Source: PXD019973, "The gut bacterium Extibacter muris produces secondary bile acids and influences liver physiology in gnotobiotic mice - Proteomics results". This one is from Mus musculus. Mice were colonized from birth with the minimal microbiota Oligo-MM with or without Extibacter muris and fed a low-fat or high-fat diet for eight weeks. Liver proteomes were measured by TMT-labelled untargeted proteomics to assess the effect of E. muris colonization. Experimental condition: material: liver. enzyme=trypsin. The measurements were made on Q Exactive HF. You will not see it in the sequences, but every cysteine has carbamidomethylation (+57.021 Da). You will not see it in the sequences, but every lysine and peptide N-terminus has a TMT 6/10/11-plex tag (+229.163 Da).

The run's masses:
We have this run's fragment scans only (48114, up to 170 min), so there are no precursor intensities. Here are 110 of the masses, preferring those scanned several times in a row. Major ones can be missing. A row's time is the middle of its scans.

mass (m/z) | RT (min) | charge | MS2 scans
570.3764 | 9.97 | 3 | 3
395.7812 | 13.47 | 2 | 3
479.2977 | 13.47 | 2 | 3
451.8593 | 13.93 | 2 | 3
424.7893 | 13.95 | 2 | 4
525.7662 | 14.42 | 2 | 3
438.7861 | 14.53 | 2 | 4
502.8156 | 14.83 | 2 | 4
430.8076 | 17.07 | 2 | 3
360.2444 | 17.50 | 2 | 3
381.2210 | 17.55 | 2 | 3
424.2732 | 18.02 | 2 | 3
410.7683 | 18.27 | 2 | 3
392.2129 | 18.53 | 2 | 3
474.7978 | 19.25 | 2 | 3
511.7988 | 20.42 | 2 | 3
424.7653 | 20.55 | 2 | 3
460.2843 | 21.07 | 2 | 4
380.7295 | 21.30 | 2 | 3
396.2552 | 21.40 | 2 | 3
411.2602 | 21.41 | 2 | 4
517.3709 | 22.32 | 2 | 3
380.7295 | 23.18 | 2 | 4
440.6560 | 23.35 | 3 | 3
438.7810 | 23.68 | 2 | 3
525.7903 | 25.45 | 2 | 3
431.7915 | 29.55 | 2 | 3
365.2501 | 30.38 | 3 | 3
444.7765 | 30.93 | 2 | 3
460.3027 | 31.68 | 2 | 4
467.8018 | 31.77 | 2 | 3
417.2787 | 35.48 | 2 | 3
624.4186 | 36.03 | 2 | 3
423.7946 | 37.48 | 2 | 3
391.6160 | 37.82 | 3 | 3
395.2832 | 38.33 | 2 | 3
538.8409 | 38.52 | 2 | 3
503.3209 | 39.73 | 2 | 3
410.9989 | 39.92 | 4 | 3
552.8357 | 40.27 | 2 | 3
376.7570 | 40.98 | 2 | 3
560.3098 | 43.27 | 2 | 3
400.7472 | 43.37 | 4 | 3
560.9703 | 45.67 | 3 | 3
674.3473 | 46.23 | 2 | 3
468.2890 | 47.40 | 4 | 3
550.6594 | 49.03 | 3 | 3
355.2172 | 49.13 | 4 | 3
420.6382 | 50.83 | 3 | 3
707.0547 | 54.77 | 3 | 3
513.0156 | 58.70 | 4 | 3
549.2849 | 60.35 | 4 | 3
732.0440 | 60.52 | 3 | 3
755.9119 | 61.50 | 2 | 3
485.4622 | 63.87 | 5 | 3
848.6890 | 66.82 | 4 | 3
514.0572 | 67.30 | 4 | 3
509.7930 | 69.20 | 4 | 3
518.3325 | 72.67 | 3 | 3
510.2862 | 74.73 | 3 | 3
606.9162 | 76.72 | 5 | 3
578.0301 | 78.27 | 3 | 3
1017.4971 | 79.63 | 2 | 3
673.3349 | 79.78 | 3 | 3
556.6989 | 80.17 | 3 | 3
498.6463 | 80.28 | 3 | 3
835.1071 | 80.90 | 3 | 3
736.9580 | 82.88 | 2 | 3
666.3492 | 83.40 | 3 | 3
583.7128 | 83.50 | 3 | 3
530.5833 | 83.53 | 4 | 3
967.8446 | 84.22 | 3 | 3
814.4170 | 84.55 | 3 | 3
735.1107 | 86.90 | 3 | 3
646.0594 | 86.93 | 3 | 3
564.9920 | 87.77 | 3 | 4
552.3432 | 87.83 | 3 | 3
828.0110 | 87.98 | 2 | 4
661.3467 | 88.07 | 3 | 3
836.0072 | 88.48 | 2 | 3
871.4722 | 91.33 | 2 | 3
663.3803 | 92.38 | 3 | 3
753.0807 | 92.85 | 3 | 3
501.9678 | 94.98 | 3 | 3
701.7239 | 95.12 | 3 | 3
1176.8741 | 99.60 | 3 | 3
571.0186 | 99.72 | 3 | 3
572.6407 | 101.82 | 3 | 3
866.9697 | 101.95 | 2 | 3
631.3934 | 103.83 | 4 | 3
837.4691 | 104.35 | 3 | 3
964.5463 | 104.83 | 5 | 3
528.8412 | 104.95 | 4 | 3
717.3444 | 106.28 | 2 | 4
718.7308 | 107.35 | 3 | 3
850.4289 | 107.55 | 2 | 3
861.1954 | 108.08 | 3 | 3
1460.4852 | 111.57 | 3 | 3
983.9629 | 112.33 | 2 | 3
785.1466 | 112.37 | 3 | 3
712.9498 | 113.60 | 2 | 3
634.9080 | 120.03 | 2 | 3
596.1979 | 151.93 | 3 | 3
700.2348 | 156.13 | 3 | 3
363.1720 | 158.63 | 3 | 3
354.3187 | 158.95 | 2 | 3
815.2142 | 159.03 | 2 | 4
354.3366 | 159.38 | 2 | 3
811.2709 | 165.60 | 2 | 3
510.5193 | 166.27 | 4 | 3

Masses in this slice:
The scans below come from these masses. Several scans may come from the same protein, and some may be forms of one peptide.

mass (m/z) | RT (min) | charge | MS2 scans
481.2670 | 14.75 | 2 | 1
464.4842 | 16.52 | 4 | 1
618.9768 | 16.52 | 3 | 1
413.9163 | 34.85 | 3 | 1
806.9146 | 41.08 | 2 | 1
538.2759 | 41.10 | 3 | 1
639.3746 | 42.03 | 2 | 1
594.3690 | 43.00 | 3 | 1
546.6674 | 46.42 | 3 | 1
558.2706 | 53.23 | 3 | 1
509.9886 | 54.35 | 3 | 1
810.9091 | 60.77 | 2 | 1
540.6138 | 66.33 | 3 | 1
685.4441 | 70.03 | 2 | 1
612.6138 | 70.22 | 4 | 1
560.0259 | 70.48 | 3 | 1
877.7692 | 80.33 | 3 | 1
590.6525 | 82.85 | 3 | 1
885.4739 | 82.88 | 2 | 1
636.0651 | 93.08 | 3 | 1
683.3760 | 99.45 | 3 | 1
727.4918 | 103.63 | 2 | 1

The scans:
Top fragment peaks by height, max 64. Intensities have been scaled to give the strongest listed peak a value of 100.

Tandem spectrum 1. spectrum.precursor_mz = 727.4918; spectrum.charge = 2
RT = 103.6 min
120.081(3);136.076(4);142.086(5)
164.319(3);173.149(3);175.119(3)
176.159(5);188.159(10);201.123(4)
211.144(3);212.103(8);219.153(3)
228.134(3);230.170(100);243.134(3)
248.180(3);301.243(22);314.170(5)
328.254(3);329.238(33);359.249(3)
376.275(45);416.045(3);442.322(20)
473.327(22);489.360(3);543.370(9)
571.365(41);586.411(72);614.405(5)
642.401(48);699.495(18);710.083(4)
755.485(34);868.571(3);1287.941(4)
Call: VLEALLPLK, probability 0.99
From: Fatty acid synthase (Fasn, P19096)
Identified fragments:
ion	m/z
internal LP	211.144
intact tag	230.170
internal LE	243.134
a1	301.243
internal LEA	314.170
b1	329.238
y1-NH3	359.249
y1	376.275
b2	442.322
y2	489.360
a3	543.370
b3	571.365
y3	586.411
a4	614.405
b4	642.401
y4	699.495
b5	755.485
b6	868.571

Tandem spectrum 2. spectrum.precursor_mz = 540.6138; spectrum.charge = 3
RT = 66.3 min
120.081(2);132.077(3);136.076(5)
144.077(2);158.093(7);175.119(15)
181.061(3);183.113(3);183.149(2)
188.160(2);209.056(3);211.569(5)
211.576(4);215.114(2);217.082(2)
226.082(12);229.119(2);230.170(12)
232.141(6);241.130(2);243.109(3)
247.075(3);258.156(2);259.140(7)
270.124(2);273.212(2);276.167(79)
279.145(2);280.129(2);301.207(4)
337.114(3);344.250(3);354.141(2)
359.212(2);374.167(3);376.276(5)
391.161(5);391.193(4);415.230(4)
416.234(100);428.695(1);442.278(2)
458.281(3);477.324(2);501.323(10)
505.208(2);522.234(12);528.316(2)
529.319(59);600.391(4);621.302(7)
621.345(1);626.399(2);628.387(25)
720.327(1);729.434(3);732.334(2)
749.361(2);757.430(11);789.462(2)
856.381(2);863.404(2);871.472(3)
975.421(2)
Call: ADIVENQVMDTR, probability 0.99
From: Glutathione S-transferase Mu 1 (Gstm1, P10649)
Identified fragments:
ion	m/z
y1-NH3	158.093
y1	175.119
internal NQ-CO	215.114
internal DT	217.082
internal DI	229.119
intact tag	230.170
internal NQ	243.109
internal MD	247.075
y2-H2O	258.156
y2-NH3	259.140
a1	273.212
y2	276.167
b1	301.207
y3-NH3	374.167
y3	391.193
b2	416.234
a3	501.323
y4-NH3	505.208
y4	522.234
b3	529.319
a4	600.391
y5	621.302
b4	628.387
a5	729.434
y6-NH3	732.334
y6	749.361
b5	757.430
y7	863.404
b6	871.472
y8-NH3	975.421

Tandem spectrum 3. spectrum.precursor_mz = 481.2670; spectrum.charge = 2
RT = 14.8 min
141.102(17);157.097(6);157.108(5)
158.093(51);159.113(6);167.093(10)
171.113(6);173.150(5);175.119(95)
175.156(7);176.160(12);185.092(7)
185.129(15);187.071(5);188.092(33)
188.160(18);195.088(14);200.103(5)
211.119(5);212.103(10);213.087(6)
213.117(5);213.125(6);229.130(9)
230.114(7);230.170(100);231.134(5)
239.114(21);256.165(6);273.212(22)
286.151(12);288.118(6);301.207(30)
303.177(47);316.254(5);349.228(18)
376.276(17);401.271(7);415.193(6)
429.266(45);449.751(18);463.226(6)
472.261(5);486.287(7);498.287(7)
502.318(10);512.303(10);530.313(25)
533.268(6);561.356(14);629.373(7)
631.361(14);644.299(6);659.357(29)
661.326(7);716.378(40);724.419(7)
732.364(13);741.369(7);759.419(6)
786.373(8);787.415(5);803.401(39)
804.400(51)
Call: AQTEGAR, probability 0.99
From: 2-aminomuconic semialdehyde dehydrogenase (Aldh8a1, Q8BH00)
Identified fragments:
ion	m/z
y1-H2O	157.108
y1-NH3	158.093
y1	175.119
internal EG	187.071
internal QT-H2O	212.103
y2-NH3	229.130
internal QT	230.114
intact tag	230.170
a1	273.212
y3-NH3	286.151
internal TEG	288.118
b1	301.207
y3	303.177
a2	401.271
y4-NH3	415.193
b2	429.266
parent-H2O 2+	472.261
a3	502.318
b3-H2O	512.303
b3	530.313
y5	533.268
a4	631.361
y6-NH3	644.299
b4	659.357
y6	661.326
b5	716.378
a6	759.419
b6	787.415

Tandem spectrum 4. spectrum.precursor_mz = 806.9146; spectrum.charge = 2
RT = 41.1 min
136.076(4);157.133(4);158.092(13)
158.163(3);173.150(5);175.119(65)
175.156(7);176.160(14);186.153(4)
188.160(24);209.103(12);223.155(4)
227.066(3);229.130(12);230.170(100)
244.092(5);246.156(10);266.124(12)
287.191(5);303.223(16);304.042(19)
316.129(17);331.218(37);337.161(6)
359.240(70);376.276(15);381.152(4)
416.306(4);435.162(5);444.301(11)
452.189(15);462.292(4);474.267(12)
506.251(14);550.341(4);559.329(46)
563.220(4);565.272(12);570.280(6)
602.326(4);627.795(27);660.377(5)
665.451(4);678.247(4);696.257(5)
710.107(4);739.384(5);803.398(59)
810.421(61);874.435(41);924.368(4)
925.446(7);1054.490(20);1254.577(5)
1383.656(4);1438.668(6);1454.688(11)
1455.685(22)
Call: TLDEDAHQDIAR, probability 0.90
From: Phenazine biosynthesis-like domain-containing protein 2 (Pbld2, Q9CXN7)
Identified fragments:
ion	m/z
y1-NH3	158.092
y1	175.119
internal AH	209.103
y2-NH3	229.130
intact tag	230.170
internal QD	244.092
y2	246.156
internal HQ	266.124
a1	303.223
b1	331.218
internal AHQ	337.161
y3	359.240
internal HQD	381.152
a2	416.306
b2	444.301
internal DAHQ	452.189
y4	474.267
b7 2+	506.251
b3	559.329
b8 2+	570.280
y5	602.326
b9 2+	627.795
y6	739.384
b5	803.398
y7	810.421
b6	874.435
y8	925.446
y9	1054.490
b9	1254.577

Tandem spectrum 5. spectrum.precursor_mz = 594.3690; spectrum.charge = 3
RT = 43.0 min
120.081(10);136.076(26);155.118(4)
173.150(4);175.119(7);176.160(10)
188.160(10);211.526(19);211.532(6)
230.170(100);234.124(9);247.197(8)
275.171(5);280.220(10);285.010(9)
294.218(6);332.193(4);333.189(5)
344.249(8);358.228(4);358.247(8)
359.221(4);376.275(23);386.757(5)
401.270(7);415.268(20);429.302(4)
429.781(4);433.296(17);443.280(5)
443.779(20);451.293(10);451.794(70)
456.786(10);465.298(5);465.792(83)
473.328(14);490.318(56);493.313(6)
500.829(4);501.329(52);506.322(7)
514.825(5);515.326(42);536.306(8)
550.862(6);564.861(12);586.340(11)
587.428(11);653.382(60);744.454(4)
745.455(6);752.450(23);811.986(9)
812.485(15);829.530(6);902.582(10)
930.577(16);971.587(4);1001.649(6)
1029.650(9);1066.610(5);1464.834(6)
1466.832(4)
Call: KQGGTVVYGGK, probability 0.99
From: Alpha-aminoadipic semialdehyde dehydrogenase (Aldh7a1, Q9DBF1)
Identified fragments:
ion	m/z
immonium Y	136.076
intact tag	230.170
b1 2+	294.218
b2 2+	358.247
y1	376.275
b3 2+	386.757
b4 2+	415.268
y2	433.296
b5-H2O 2+	456.786
b5 2+	465.792
y3	490.318
b6-H2O 2+	506.322
b6 2+	515.326
b7 2+	564.861
b1	587.428
y4	653.382
y5	752.450
b4	829.530
a5	902.582
b5	930.577
a6	1001.649
b6	1029.650
y9	1066.610

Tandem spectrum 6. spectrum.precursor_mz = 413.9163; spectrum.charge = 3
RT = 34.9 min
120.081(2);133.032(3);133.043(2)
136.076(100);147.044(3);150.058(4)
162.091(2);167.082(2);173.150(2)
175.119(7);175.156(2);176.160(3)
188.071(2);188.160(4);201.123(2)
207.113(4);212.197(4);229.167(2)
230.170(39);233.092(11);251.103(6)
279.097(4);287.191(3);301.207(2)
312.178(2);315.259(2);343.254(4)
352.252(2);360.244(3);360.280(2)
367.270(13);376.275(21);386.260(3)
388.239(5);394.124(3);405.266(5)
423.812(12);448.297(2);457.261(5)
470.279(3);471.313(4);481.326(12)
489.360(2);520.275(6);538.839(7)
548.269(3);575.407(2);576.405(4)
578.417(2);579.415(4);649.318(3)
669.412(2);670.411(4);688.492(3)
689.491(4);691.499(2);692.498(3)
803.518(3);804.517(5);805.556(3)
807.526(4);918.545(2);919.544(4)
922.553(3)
Call: no reliable match

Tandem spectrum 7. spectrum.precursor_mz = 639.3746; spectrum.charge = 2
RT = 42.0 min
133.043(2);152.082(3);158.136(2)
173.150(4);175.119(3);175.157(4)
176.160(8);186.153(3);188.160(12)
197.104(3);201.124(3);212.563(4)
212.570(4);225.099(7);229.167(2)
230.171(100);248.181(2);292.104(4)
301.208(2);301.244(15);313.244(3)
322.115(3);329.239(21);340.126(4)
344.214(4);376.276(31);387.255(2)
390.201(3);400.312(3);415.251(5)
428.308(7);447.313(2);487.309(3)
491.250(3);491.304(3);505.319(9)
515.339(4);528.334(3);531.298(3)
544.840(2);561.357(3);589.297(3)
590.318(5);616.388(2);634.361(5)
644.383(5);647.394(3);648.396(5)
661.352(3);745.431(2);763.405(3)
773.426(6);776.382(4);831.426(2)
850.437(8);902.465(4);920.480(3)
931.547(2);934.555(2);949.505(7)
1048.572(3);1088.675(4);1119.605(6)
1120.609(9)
Call: VVSEEEK, probability 0.99
From: Coiled-coil domain-containing protein 43 (Ccdc43, Q9CR29) (or a close relative)
Identified fragments:
ion	m/z
intact tag	230.171
a1	301.244
b1	329.239
y1	376.276
a2	400.312
b2	428.308
y2-H2O	487.309
y2	505.319
b3	515.339
a4	616.388
y3	634.361
b4	644.383
a5	745.431
y4	763.405
b5	773.426
y5	850.437
b6	902.465
y6	949.505

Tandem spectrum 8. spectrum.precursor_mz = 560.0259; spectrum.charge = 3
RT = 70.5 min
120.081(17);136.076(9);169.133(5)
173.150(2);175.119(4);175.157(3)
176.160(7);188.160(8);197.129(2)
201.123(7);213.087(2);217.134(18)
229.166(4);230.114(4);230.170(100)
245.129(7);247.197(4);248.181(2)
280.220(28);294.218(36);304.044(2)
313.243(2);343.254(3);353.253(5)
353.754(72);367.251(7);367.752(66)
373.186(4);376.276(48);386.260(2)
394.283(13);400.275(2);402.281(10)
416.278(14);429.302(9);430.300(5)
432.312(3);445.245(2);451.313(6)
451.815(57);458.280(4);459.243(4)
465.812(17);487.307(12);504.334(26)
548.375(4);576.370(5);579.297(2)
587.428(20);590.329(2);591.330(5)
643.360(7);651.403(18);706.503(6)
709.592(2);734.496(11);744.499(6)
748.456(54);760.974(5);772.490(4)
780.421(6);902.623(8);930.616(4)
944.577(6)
Call: KFPVPFQK, probability 0.99
From: UDP-glucuronosyltransferase 1A1 (Ugt1a1, Q63886)
Identified fragments:
ion	m/z
immonium F	120.081
internal PV-CO	169.133
internal PV	197.129
internal FP-CO	217.134
intact tag	230.170
internal FP	245.129
b1 2+	294.218
b2 2+	367.752
internal PFQ	373.186
y1	376.276
b3 2+	416.278
b4 2+	465.812
y2-NH3	487.307
y2	504.334
b1	587.428
y3	651.403
a2	706.503
b2	734.496
y4	748.456
a4	902.623
b4	930.616
y6	944.577

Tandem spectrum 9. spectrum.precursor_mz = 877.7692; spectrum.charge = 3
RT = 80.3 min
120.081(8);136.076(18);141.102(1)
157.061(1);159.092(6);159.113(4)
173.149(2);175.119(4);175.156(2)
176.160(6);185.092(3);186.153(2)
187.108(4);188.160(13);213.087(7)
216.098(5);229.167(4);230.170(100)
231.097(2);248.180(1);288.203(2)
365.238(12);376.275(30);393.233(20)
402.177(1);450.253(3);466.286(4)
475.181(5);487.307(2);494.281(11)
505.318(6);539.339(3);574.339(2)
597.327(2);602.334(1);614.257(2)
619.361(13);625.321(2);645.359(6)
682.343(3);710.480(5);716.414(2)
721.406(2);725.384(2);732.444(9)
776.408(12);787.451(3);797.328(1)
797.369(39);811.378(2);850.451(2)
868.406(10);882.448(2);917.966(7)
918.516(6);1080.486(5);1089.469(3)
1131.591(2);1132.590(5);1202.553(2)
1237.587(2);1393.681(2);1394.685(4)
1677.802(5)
Call: YTMGDAPDFDRSQWLNEK, probability 0.99
From: Glutathione S-transferase Mu 1 (Gstm1, P10649)
Identified fragments:
ion	m/z
immonium F	120.081
immonium Y	136.076
immonium W	159.092
internal PD-CO	185.092
internal PD	213.087
internal SQ	216.098
intact tag	230.170
a1	365.238
y1	376.275
b1	393.233
internal SQW	402.177
a2	466.286
internal PDFD	475.181
y2-H2O	487.307
b2	494.281
y2	505.318
a3	597.327
y3-NH3	602.334
y3	619.361
b3	625.321
y8 2+	645.359
b4	682.343
y4	732.444
y10 2+	776.408
b5	797.369
b6	868.406
y12 2+	882.448
y13 2+	917.966
y5	918.516
b8	1080.486

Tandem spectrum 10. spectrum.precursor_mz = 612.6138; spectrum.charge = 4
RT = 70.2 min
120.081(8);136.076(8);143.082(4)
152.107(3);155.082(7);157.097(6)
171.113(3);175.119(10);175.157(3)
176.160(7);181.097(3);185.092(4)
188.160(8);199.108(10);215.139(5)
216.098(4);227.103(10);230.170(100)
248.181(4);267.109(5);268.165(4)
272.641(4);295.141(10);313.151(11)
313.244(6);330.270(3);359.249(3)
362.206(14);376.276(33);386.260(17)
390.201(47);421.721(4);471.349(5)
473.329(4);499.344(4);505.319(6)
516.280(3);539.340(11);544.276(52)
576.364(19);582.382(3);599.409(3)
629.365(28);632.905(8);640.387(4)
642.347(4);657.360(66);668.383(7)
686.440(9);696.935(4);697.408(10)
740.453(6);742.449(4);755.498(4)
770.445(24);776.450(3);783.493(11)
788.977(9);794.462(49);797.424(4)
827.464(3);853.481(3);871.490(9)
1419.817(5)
Call: CPGLLTPSQIKPGTYK, probability 0.99
From: 5-hydroxyisourate hydrolase (Urah, Q9CRB3)
Identified fragments:
ion	m/z
immonium Y	136.076
internal PG	155.082
internal PS-CO	157.097
internal GL	171.113
internal TP-H2O	181.097
internal PS	185.092
internal TP	199.108
internal LT	215.139
internal SQ	216.098
intact tag	230.170
internal PGL	268.165
internal PSQ-H2O	295.141
internal PSQ	313.151
y1-NH3	359.249
a1	362.206
y1	376.276
b1	390.201
internal IK	471.349
a3	516.280
y2	539.340
b3	544.276
y6 2+	576.364
internal QIK	599.409
a4	629.365
y7 2+	632.905
y3	640.387
b4	657.360
internal SQIK	686.440
y8 2+	696.935
y4	697.408
y9 2+	740.453
a5	742.449
b5	770.445
y5-H2O	776.450
internal PSQIK	783.493
y10 2+	788.977
y5	794.462
b6-H2O	853.481
b6	871.490

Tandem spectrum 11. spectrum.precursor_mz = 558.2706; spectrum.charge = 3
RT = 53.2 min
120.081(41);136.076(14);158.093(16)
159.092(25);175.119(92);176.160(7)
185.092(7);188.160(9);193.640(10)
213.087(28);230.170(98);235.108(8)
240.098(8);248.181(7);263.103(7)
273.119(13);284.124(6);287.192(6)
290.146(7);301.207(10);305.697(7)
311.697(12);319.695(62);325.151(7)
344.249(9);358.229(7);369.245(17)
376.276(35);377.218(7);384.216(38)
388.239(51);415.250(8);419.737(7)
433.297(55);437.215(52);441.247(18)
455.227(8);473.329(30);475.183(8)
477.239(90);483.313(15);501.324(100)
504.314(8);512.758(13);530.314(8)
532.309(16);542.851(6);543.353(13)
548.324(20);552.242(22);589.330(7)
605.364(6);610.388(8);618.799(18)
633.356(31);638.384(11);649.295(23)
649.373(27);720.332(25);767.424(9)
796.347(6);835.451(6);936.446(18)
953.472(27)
Call: RYTMGDAPDFDR, probability 0.99
From: Glutathione S-transferase Mu 1 (Gstm1, P10649)
Identified fragments:
ion	m/z
immonium F	120.081
immonium Y	136.076
y1-NH3	158.093
y1	175.119
b1 2+	193.640
intact tag	230.170
y2-NH3	273.119
internal DAP	284.124
y2	290.146
y5 2+	325.151
y3	437.215
internal PDFD	475.183
b6 2+	477.239
b7 2+	512.758
b2-NH3	532.309
y4	552.242
b9 2+	618.799
b3-NH3	633.356
y5	649.295
y6	720.332
b6-NH3	936.446
b6	953.472

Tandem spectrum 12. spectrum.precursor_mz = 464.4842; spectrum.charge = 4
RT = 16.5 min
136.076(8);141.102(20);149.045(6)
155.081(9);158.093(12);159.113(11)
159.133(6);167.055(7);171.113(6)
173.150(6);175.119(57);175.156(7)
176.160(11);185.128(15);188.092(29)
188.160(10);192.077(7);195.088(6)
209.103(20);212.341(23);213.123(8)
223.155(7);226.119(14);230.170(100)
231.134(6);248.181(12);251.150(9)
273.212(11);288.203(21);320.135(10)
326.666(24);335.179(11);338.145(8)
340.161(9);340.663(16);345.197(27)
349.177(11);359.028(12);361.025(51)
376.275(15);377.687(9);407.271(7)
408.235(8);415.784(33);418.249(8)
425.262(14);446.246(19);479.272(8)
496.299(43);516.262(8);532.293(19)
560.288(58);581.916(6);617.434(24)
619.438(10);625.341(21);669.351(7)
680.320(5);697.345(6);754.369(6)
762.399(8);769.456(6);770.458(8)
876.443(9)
Call: DTNHGPQNHEAHLR, probability 0.99
From: Cytosolic 10-formyltetrahydrofolate dehydrogenase (Aldh1l1, Q8R0Y6)
Identified fragments:
ion	m/z
y1-NH3	158.093
y1	175.119
intact tag	230.170
y2	288.203
internal HEA-H2O	320.135
internal HEA	338.145
internal PQN	340.161
b4-NH3 2+	340.663
b1	345.197
b4 2+	349.177
b5 2+	377.687
y3-NH3	408.235
a2	418.249
y3	425.262
b2	446.246
y4-NH3	479.272
y4	496.299
a3	532.293
b3	560.288
y5	625.341
a4	669.351
b10 2+	680.320
b4	697.345
b5	754.369
y6	762.399
y7	876.443

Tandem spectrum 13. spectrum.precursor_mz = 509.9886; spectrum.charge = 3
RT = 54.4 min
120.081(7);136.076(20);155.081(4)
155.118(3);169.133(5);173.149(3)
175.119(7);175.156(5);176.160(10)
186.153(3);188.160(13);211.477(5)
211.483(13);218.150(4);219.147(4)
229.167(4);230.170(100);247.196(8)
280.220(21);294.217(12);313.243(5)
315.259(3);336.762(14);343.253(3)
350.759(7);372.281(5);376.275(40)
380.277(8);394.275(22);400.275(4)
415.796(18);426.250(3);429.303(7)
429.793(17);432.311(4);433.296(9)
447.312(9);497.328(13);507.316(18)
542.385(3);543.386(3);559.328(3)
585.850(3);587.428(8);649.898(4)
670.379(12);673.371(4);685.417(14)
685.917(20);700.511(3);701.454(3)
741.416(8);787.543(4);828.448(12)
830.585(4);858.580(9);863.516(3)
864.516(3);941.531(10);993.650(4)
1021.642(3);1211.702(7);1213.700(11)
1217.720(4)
Call: KISAYMK, probability 0.99
From: Glutathione S-transferase Mu 1 (Gstm1, P10649) (or a close relative)
Identified fragments:
ion	m/z
immonium Y	136.076
intact tag	230.170
b1 2+	294.217
b2 2+	350.759
y1	376.275
b3 2+	394.275
b4 2+	429.793
y2	507.316
b1	587.428
y3	670.379
b2	700.511
y4	741.416
b3	787.543
y5	828.448
a4	830.585
b4	858.580
y6	941.531
a5	993.650
b5	1021.642

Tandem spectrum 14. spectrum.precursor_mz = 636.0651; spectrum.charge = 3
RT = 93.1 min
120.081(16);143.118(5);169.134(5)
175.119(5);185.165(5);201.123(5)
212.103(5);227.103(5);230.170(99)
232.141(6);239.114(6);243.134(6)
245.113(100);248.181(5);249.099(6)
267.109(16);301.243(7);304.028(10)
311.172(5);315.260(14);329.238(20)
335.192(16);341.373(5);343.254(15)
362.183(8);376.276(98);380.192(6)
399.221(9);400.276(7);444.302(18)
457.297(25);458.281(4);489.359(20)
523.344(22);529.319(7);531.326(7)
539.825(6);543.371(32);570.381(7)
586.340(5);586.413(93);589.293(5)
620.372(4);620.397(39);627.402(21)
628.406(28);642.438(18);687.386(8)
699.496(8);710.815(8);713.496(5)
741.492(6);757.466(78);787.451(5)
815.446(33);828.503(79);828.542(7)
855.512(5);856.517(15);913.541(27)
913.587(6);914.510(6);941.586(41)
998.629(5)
Call: ITVVDALHEIPLK, probability 0.99
From: Insulin-like growth factor-binding protein 7 (Igfbp7, Q61581)
Identified fragments:
ion	m/z
internal TV	201.123
intact tag	230.170
internal HE-CO	239.114
internal EI	243.134
internal HE-H2O	249.099
internal HE	267.109
a1	315.260
b1	343.254
internal LHE-H2O	362.183
y1	376.276
internal LHE	380.192
internal VDAL	399.221
b2	444.302
y2	489.359
b8 2+	539.825
b3	543.371
y3	586.413
b4	642.438
y4	699.496
b5	757.466
b6	828.503
y5	828.542
a7	913.587
b7	941.586

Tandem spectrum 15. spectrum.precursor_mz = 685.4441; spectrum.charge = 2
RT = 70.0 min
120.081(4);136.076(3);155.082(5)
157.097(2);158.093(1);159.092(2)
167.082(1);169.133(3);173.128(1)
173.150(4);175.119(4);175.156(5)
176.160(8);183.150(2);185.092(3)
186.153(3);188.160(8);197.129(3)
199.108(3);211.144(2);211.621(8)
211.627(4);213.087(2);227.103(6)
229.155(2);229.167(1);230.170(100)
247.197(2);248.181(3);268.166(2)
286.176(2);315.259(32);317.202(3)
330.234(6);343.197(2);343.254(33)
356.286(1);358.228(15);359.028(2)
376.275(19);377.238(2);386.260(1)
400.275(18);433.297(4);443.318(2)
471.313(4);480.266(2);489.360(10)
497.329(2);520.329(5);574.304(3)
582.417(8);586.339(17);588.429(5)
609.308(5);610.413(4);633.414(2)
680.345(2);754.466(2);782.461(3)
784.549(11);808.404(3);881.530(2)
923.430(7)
Call: QIDPVVLK, probability 0.99
From: COMM domain-containing protein 3 (Commd3, Q63829)
Identified fragments:
ion	m/z
intact tag	230.170
a1	330.234
b1	358.228
y1	376.275
a2	443.318
b2	471.313
y2	489.360
b3	586.339
y3	588.429
a5	754.466
b5	782.461
y5	784.549
b6	881.530

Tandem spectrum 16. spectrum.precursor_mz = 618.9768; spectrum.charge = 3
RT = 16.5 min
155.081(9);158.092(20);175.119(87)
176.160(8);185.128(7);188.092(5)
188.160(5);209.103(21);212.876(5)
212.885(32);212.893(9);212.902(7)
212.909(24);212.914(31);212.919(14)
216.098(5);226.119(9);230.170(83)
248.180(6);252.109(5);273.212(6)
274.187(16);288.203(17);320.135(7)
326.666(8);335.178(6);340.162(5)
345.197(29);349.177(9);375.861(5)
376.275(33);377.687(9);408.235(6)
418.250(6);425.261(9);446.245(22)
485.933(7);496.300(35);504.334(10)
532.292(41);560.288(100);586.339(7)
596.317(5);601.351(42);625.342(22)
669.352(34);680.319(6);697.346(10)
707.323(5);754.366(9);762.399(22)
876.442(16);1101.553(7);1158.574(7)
Same neutral mass as scan 12, at another charge and at about the same time. The peaks in common include that scan's b10 2+, y1, y2, y3, y4, y5, y6 and y7.
Call: DTNHGPQNHEAHLR, probability 0.99
From: Cytosolic 10-formyltetrahydrofolate dehydrogenase (Aldh1l1, Q8R0Y6)
Identified fragments:
ion	m/z
internal GP	155.081
y1-NH3	158.092
y1	175.119
internal AH	209.103
internal TN	216.098
internal PQ	226.119
intact tag	230.170
internal NH	252.109
y2	288.203
internal PQN	340.162
b1	345.197
b4 2+	349.177
b5 2+	377.687
y3-NH3	408.235
a2	418.250
y3	425.261
b2	446.245
y4	496.300
a3	532.292
b3	560.288
y5	625.342
a4	669.352
b10 2+	680.319
b4	697.346
b11-NH3 2+	707.323
b5	754.366
y6	762.399
y7	876.442
y9	1101.553
y10	1158.574

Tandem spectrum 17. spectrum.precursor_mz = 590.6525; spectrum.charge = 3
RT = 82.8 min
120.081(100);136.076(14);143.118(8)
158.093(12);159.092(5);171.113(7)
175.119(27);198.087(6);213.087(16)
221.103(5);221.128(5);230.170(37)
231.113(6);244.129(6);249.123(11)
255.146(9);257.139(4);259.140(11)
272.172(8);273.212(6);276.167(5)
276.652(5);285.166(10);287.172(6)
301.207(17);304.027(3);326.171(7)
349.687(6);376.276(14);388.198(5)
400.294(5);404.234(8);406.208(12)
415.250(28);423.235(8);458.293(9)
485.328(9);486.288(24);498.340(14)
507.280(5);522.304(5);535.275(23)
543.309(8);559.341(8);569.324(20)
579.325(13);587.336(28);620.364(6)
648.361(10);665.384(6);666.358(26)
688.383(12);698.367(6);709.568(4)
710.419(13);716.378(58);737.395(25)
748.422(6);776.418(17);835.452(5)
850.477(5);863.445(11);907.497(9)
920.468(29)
Call: ANATEFGLASGVFTR, probability 0.99
From: Cytosolic 10-formyltetrahydrofolate dehydrogenase (Aldh1l1, Q8R0Y6)
Identified fragments:
ion	m/z
immonium F	120.081
internal GL-CO	143.118
y1-NH3	158.093
internal GL	171.113
y1	175.119
internal FT-CO	221.128
intact tag	230.170
internal FT-H2O	231.113
internal SGV	244.129
internal FT	249.123
y2-NH3	259.140
a1	273.212
y2	276.167
b1	301.207
y3-NH3	406.208
b2	415.250
y3	423.235
a3	458.293
b3	486.288
y4	522.304
a4	559.341
b4-H2O	569.324
y5	579.325
b4	587.336
y6	666.358
a5	688.383
b5-H2O	698.367
b5	716.378
y7	737.395
a6	835.452
y8	850.477
b6	863.445
y9	907.497
b7	920.468

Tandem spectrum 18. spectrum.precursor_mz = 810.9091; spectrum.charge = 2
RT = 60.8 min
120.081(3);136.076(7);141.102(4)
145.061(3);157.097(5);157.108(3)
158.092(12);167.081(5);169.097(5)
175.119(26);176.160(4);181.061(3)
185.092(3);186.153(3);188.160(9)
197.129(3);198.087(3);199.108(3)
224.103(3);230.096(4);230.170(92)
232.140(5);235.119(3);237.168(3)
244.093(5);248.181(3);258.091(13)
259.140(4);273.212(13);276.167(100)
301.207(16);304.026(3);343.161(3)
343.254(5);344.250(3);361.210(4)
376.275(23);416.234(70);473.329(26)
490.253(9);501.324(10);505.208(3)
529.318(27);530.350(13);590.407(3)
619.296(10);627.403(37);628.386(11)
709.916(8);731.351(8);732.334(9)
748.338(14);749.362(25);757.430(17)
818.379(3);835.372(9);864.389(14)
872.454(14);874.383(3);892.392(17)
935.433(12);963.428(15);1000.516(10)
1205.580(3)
Relative to scan 2, this peptide measures about 0.98 Da heavier. Recurring here: that scan's b1, b2, b3, b4, b5, y1, y2 and y6. Shifted by that mass: scan 2's b6 to 872.454, y7 to 864.389.
Call: ADIVEN[+0.9840]QVMDTR, probability 0.99
From: Glutathione S-transferase Mu 1 (Gstm1, P10649)
Identified fragments:
ion	m/z
y1-H2O	157.108
y1-NH3	158.092
y1	175.119
intact tag	230.170
internal N[+0.9840]Q	244.093
y2-NH3	259.140
a1	273.212
y2	276.167
b1	301.207
internal N[+0.9840]QV	343.161
b2	416.234
a3	501.324
y4-NH3	505.208
b3	529.318
b4	628.386
y6-H2O	731.351
y6-NH3	732.334
y6	749.362
b5	757.430
y7	864.389
b6	872.454
b7	1000.516
y10	1205.580

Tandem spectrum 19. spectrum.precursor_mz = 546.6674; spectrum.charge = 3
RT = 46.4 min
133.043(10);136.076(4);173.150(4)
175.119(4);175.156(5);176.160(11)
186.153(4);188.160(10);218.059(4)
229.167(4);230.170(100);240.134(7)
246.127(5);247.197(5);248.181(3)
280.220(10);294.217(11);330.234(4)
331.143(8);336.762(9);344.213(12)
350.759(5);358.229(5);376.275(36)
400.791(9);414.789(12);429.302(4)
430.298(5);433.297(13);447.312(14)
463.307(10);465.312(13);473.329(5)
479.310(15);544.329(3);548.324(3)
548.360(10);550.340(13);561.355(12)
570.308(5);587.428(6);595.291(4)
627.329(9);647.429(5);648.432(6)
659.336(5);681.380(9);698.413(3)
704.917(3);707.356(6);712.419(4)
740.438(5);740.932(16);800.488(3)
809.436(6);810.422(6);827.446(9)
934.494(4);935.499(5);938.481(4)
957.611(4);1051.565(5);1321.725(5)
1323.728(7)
Call: KLQEMSSK, probability 0.99
From: Fatty acid synthase (Fasn, P19096)
Identified fragments:
ion	m/z
intact tag	230.170
b1 2+	294.217
b2 2+	350.759
y1	376.275
b3 2+	414.789
y2	463.307
b4 2+	479.310
y3	550.340
b1	587.428
y4	681.380
y5	810.422
y6	938.481
b4	957.611
y7	1051.565

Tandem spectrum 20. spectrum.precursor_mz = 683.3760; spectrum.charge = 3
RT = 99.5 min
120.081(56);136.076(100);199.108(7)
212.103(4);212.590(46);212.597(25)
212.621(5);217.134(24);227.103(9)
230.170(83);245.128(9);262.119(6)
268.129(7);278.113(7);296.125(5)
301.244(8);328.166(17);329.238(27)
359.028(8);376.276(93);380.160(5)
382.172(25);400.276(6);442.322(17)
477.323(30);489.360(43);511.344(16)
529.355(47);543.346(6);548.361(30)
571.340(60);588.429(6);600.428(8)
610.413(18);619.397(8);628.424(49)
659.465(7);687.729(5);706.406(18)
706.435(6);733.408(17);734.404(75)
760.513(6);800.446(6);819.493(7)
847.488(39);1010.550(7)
Call: GLGNYLYNFASAATK, probability 0.99
From: Synapse-associated protein 1 (Syap1, Q9D5V6)
Identified fragments:
ion	m/z
immonium F	120.081
immonium Y	136.076
intact tag	230.170
internal NF	262.119
internal NY	278.113
y1	376.276
b2	400.276
y2	477.323
a4	543.346
y3	548.361
b4	571.340
y4	619.397
a5	706.406
y5	706.435
b5	734.404
a6	819.493
b6	847.488
b7	1010.550
Apparently also in the isolation window: VLSVPESTPFTAVLK, 3+, precursor 682.75. Ions: b2 442.322, y2 489.360, b3 529.355, y3 588.429, b4 628.424, y4 659.465, y5 760.513

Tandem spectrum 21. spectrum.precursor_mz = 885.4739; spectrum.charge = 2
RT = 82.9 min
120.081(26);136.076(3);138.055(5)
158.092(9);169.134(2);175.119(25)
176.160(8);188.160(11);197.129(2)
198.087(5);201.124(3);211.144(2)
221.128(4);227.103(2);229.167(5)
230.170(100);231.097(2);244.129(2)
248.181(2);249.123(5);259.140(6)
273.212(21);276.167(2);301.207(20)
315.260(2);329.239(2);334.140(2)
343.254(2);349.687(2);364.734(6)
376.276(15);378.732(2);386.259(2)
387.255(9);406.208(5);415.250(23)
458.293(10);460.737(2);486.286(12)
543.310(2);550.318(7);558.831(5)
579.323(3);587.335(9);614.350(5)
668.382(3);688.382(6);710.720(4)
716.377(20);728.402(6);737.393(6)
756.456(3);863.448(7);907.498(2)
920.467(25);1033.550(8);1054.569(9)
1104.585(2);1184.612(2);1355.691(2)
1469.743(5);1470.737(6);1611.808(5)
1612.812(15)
The same neutral mass as scan 17, at another charge and at about the same time. Recurring here: scan 17's b5, b6, b7, y1, y2, y5, y7 and y9.
Call: ANATEFGLASGVFTR, probability 0.99
From: Cytosolic 10-formyltetrahydrofolate dehydrogenase (Aldh1l1, Q8R0Y6)
Identified fragments:
ion	m/z
immonium F	120.081
y1-NH3	158.092
y1	175.119
internal FT-CO	221.128
intact tag	230.170
internal TE	231.097
internal SGV	244.129
internal FT	249.123
y2-NH3	259.140
a1	273.212
y2	276.167
b1	301.207
internal EFG	334.140
a2	387.255
y3-NH3	406.208
b2	415.250
a3	458.293
b3	486.286
y5	579.323
b4	587.335
a5	688.382
b5	716.377
y7	737.393
b6	863.448
y9	907.498
b7	920.467
b8	1033.550
y10	1054.569
b9	1104.585
y13	1355.691
y14	1469.743
y14 13C	1470.737

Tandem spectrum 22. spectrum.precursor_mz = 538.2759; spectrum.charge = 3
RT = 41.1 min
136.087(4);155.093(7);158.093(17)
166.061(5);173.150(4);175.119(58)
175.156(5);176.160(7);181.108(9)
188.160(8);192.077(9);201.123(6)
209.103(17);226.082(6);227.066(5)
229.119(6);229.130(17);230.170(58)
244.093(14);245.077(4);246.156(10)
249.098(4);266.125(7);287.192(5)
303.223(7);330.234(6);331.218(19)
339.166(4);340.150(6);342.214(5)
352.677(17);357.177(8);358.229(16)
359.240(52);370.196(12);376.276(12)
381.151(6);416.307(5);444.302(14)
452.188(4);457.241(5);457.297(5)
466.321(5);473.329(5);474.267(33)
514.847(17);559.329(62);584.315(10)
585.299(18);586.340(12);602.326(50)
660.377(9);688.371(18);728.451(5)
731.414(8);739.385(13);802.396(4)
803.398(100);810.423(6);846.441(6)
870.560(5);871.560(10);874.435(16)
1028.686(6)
Same neutral mass as scan 4, in a different charge state and at about the same time. The peaks in common include scan 4's b6, y1, y2, y3, y4, y5, y6 and y7.
Call: TLDEDAHQDIAR, probability 0.99
From: Phenazine biosynthesis-like domain-containing protein 2 (Pbld2, Q9CXN7)
Identified fragments:
ion	m/z
y1-NH3	158.093
y1	175.119
internal AH-CO	181.108
internal LD-CO	201.123
internal AH	209.103
internal DE-H2O	227.066
internal LD	229.119
y2-NH3	229.130
intact tag	230.170
internal QD	244.093
internal DE	245.077
y2	246.156
internal HQ	266.125
a1	303.223
b1	331.218
y3-NH3	342.214
internal QDI	357.177
y3	359.240
y6 2+	370.196
internal HQD	381.151
a2	416.307
b2	444.302
internal DAHQ	452.188
y4-NH3	457.241
y4	474.267
b3	559.329
y5-H2O	584.315
y5-NH3	585.299
y5	602.326
a4	660.377
b4	688.371
y6	739.385
b5	803.398
y7	810.423
a6	846.441
b6	874.435

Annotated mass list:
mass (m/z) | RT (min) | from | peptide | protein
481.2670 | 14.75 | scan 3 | AQTEGAR | Aldh8a1
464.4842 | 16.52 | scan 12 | DTNHGPQNHEAHLR | Aldh1l1
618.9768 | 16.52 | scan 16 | DTNHGPQNHEAHLR | Aldh1l1
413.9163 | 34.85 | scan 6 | not assigned | -
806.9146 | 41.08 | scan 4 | TLDEDAHQDIAR | Pbld2
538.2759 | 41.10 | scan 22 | TLDEDAHQDIAR | Pbld2
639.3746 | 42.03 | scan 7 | VVSEEEK | Ccdc43 (or a close relative)
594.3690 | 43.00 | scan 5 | KQGGTVVYGGK | Aldh7a1
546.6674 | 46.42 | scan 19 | KLQEMSSK | Fasn
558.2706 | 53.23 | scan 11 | RYTMGDAPDFDR | Gstm1
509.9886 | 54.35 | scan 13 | KISAYMK | Gstm1 (or a close relative)
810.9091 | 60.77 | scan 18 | ADIVEN[+0.9840]QVMDTR | Gstm1
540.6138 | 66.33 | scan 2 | ADIVENQVMDTR | Gstm1
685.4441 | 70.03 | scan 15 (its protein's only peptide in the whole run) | QIDPVVLK | Commd3 (rests on one peptide)
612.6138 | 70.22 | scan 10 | CPGLLTPSQIKPGTYK | Urah
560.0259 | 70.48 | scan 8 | KFPVPFQK | Ugt1a1
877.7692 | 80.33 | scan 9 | YTMGDAPDFDRSQWLNEK | Gstm1
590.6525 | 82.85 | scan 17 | ANATEFGLASGVFTR | Aldh1l1
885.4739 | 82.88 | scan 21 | ANATEFGLASGVFTR | Aldh1l1
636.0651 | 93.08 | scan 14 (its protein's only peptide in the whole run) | ITVVDALHEIPLK | Igfbp7 (rests on one peptide)
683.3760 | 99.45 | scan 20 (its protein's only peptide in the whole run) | GLGNYLYNFASAATK | Syap1 (rests on one peptide)
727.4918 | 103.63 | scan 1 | VLEALLPLK | Fasn

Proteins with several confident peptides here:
- Scans 1 and 19: 2 peptides of Fatty acid synthase (Fasn, P19096). These scans cover residues 2180-2187 and 2376-2384 of its 2504 residues.
- Scans 2, 9, 11, 13 and 18: 4 peptides of Glutathione S-transferase Mu 1 (Gstm1, P10649). These scans cover residues 32-50, 97-108 and 193-199 of its 218 residues. 1 of the peptides could also come from a close relative.
- Scans 12, 16, 17 and 21: 2 peptides of Cytosolic 10-formyltetrahydrofolate dehydrogenase (Aldh1l1, Q8R0Y6). These scans cover residues 743-756 and 827-841 of its 902 residues.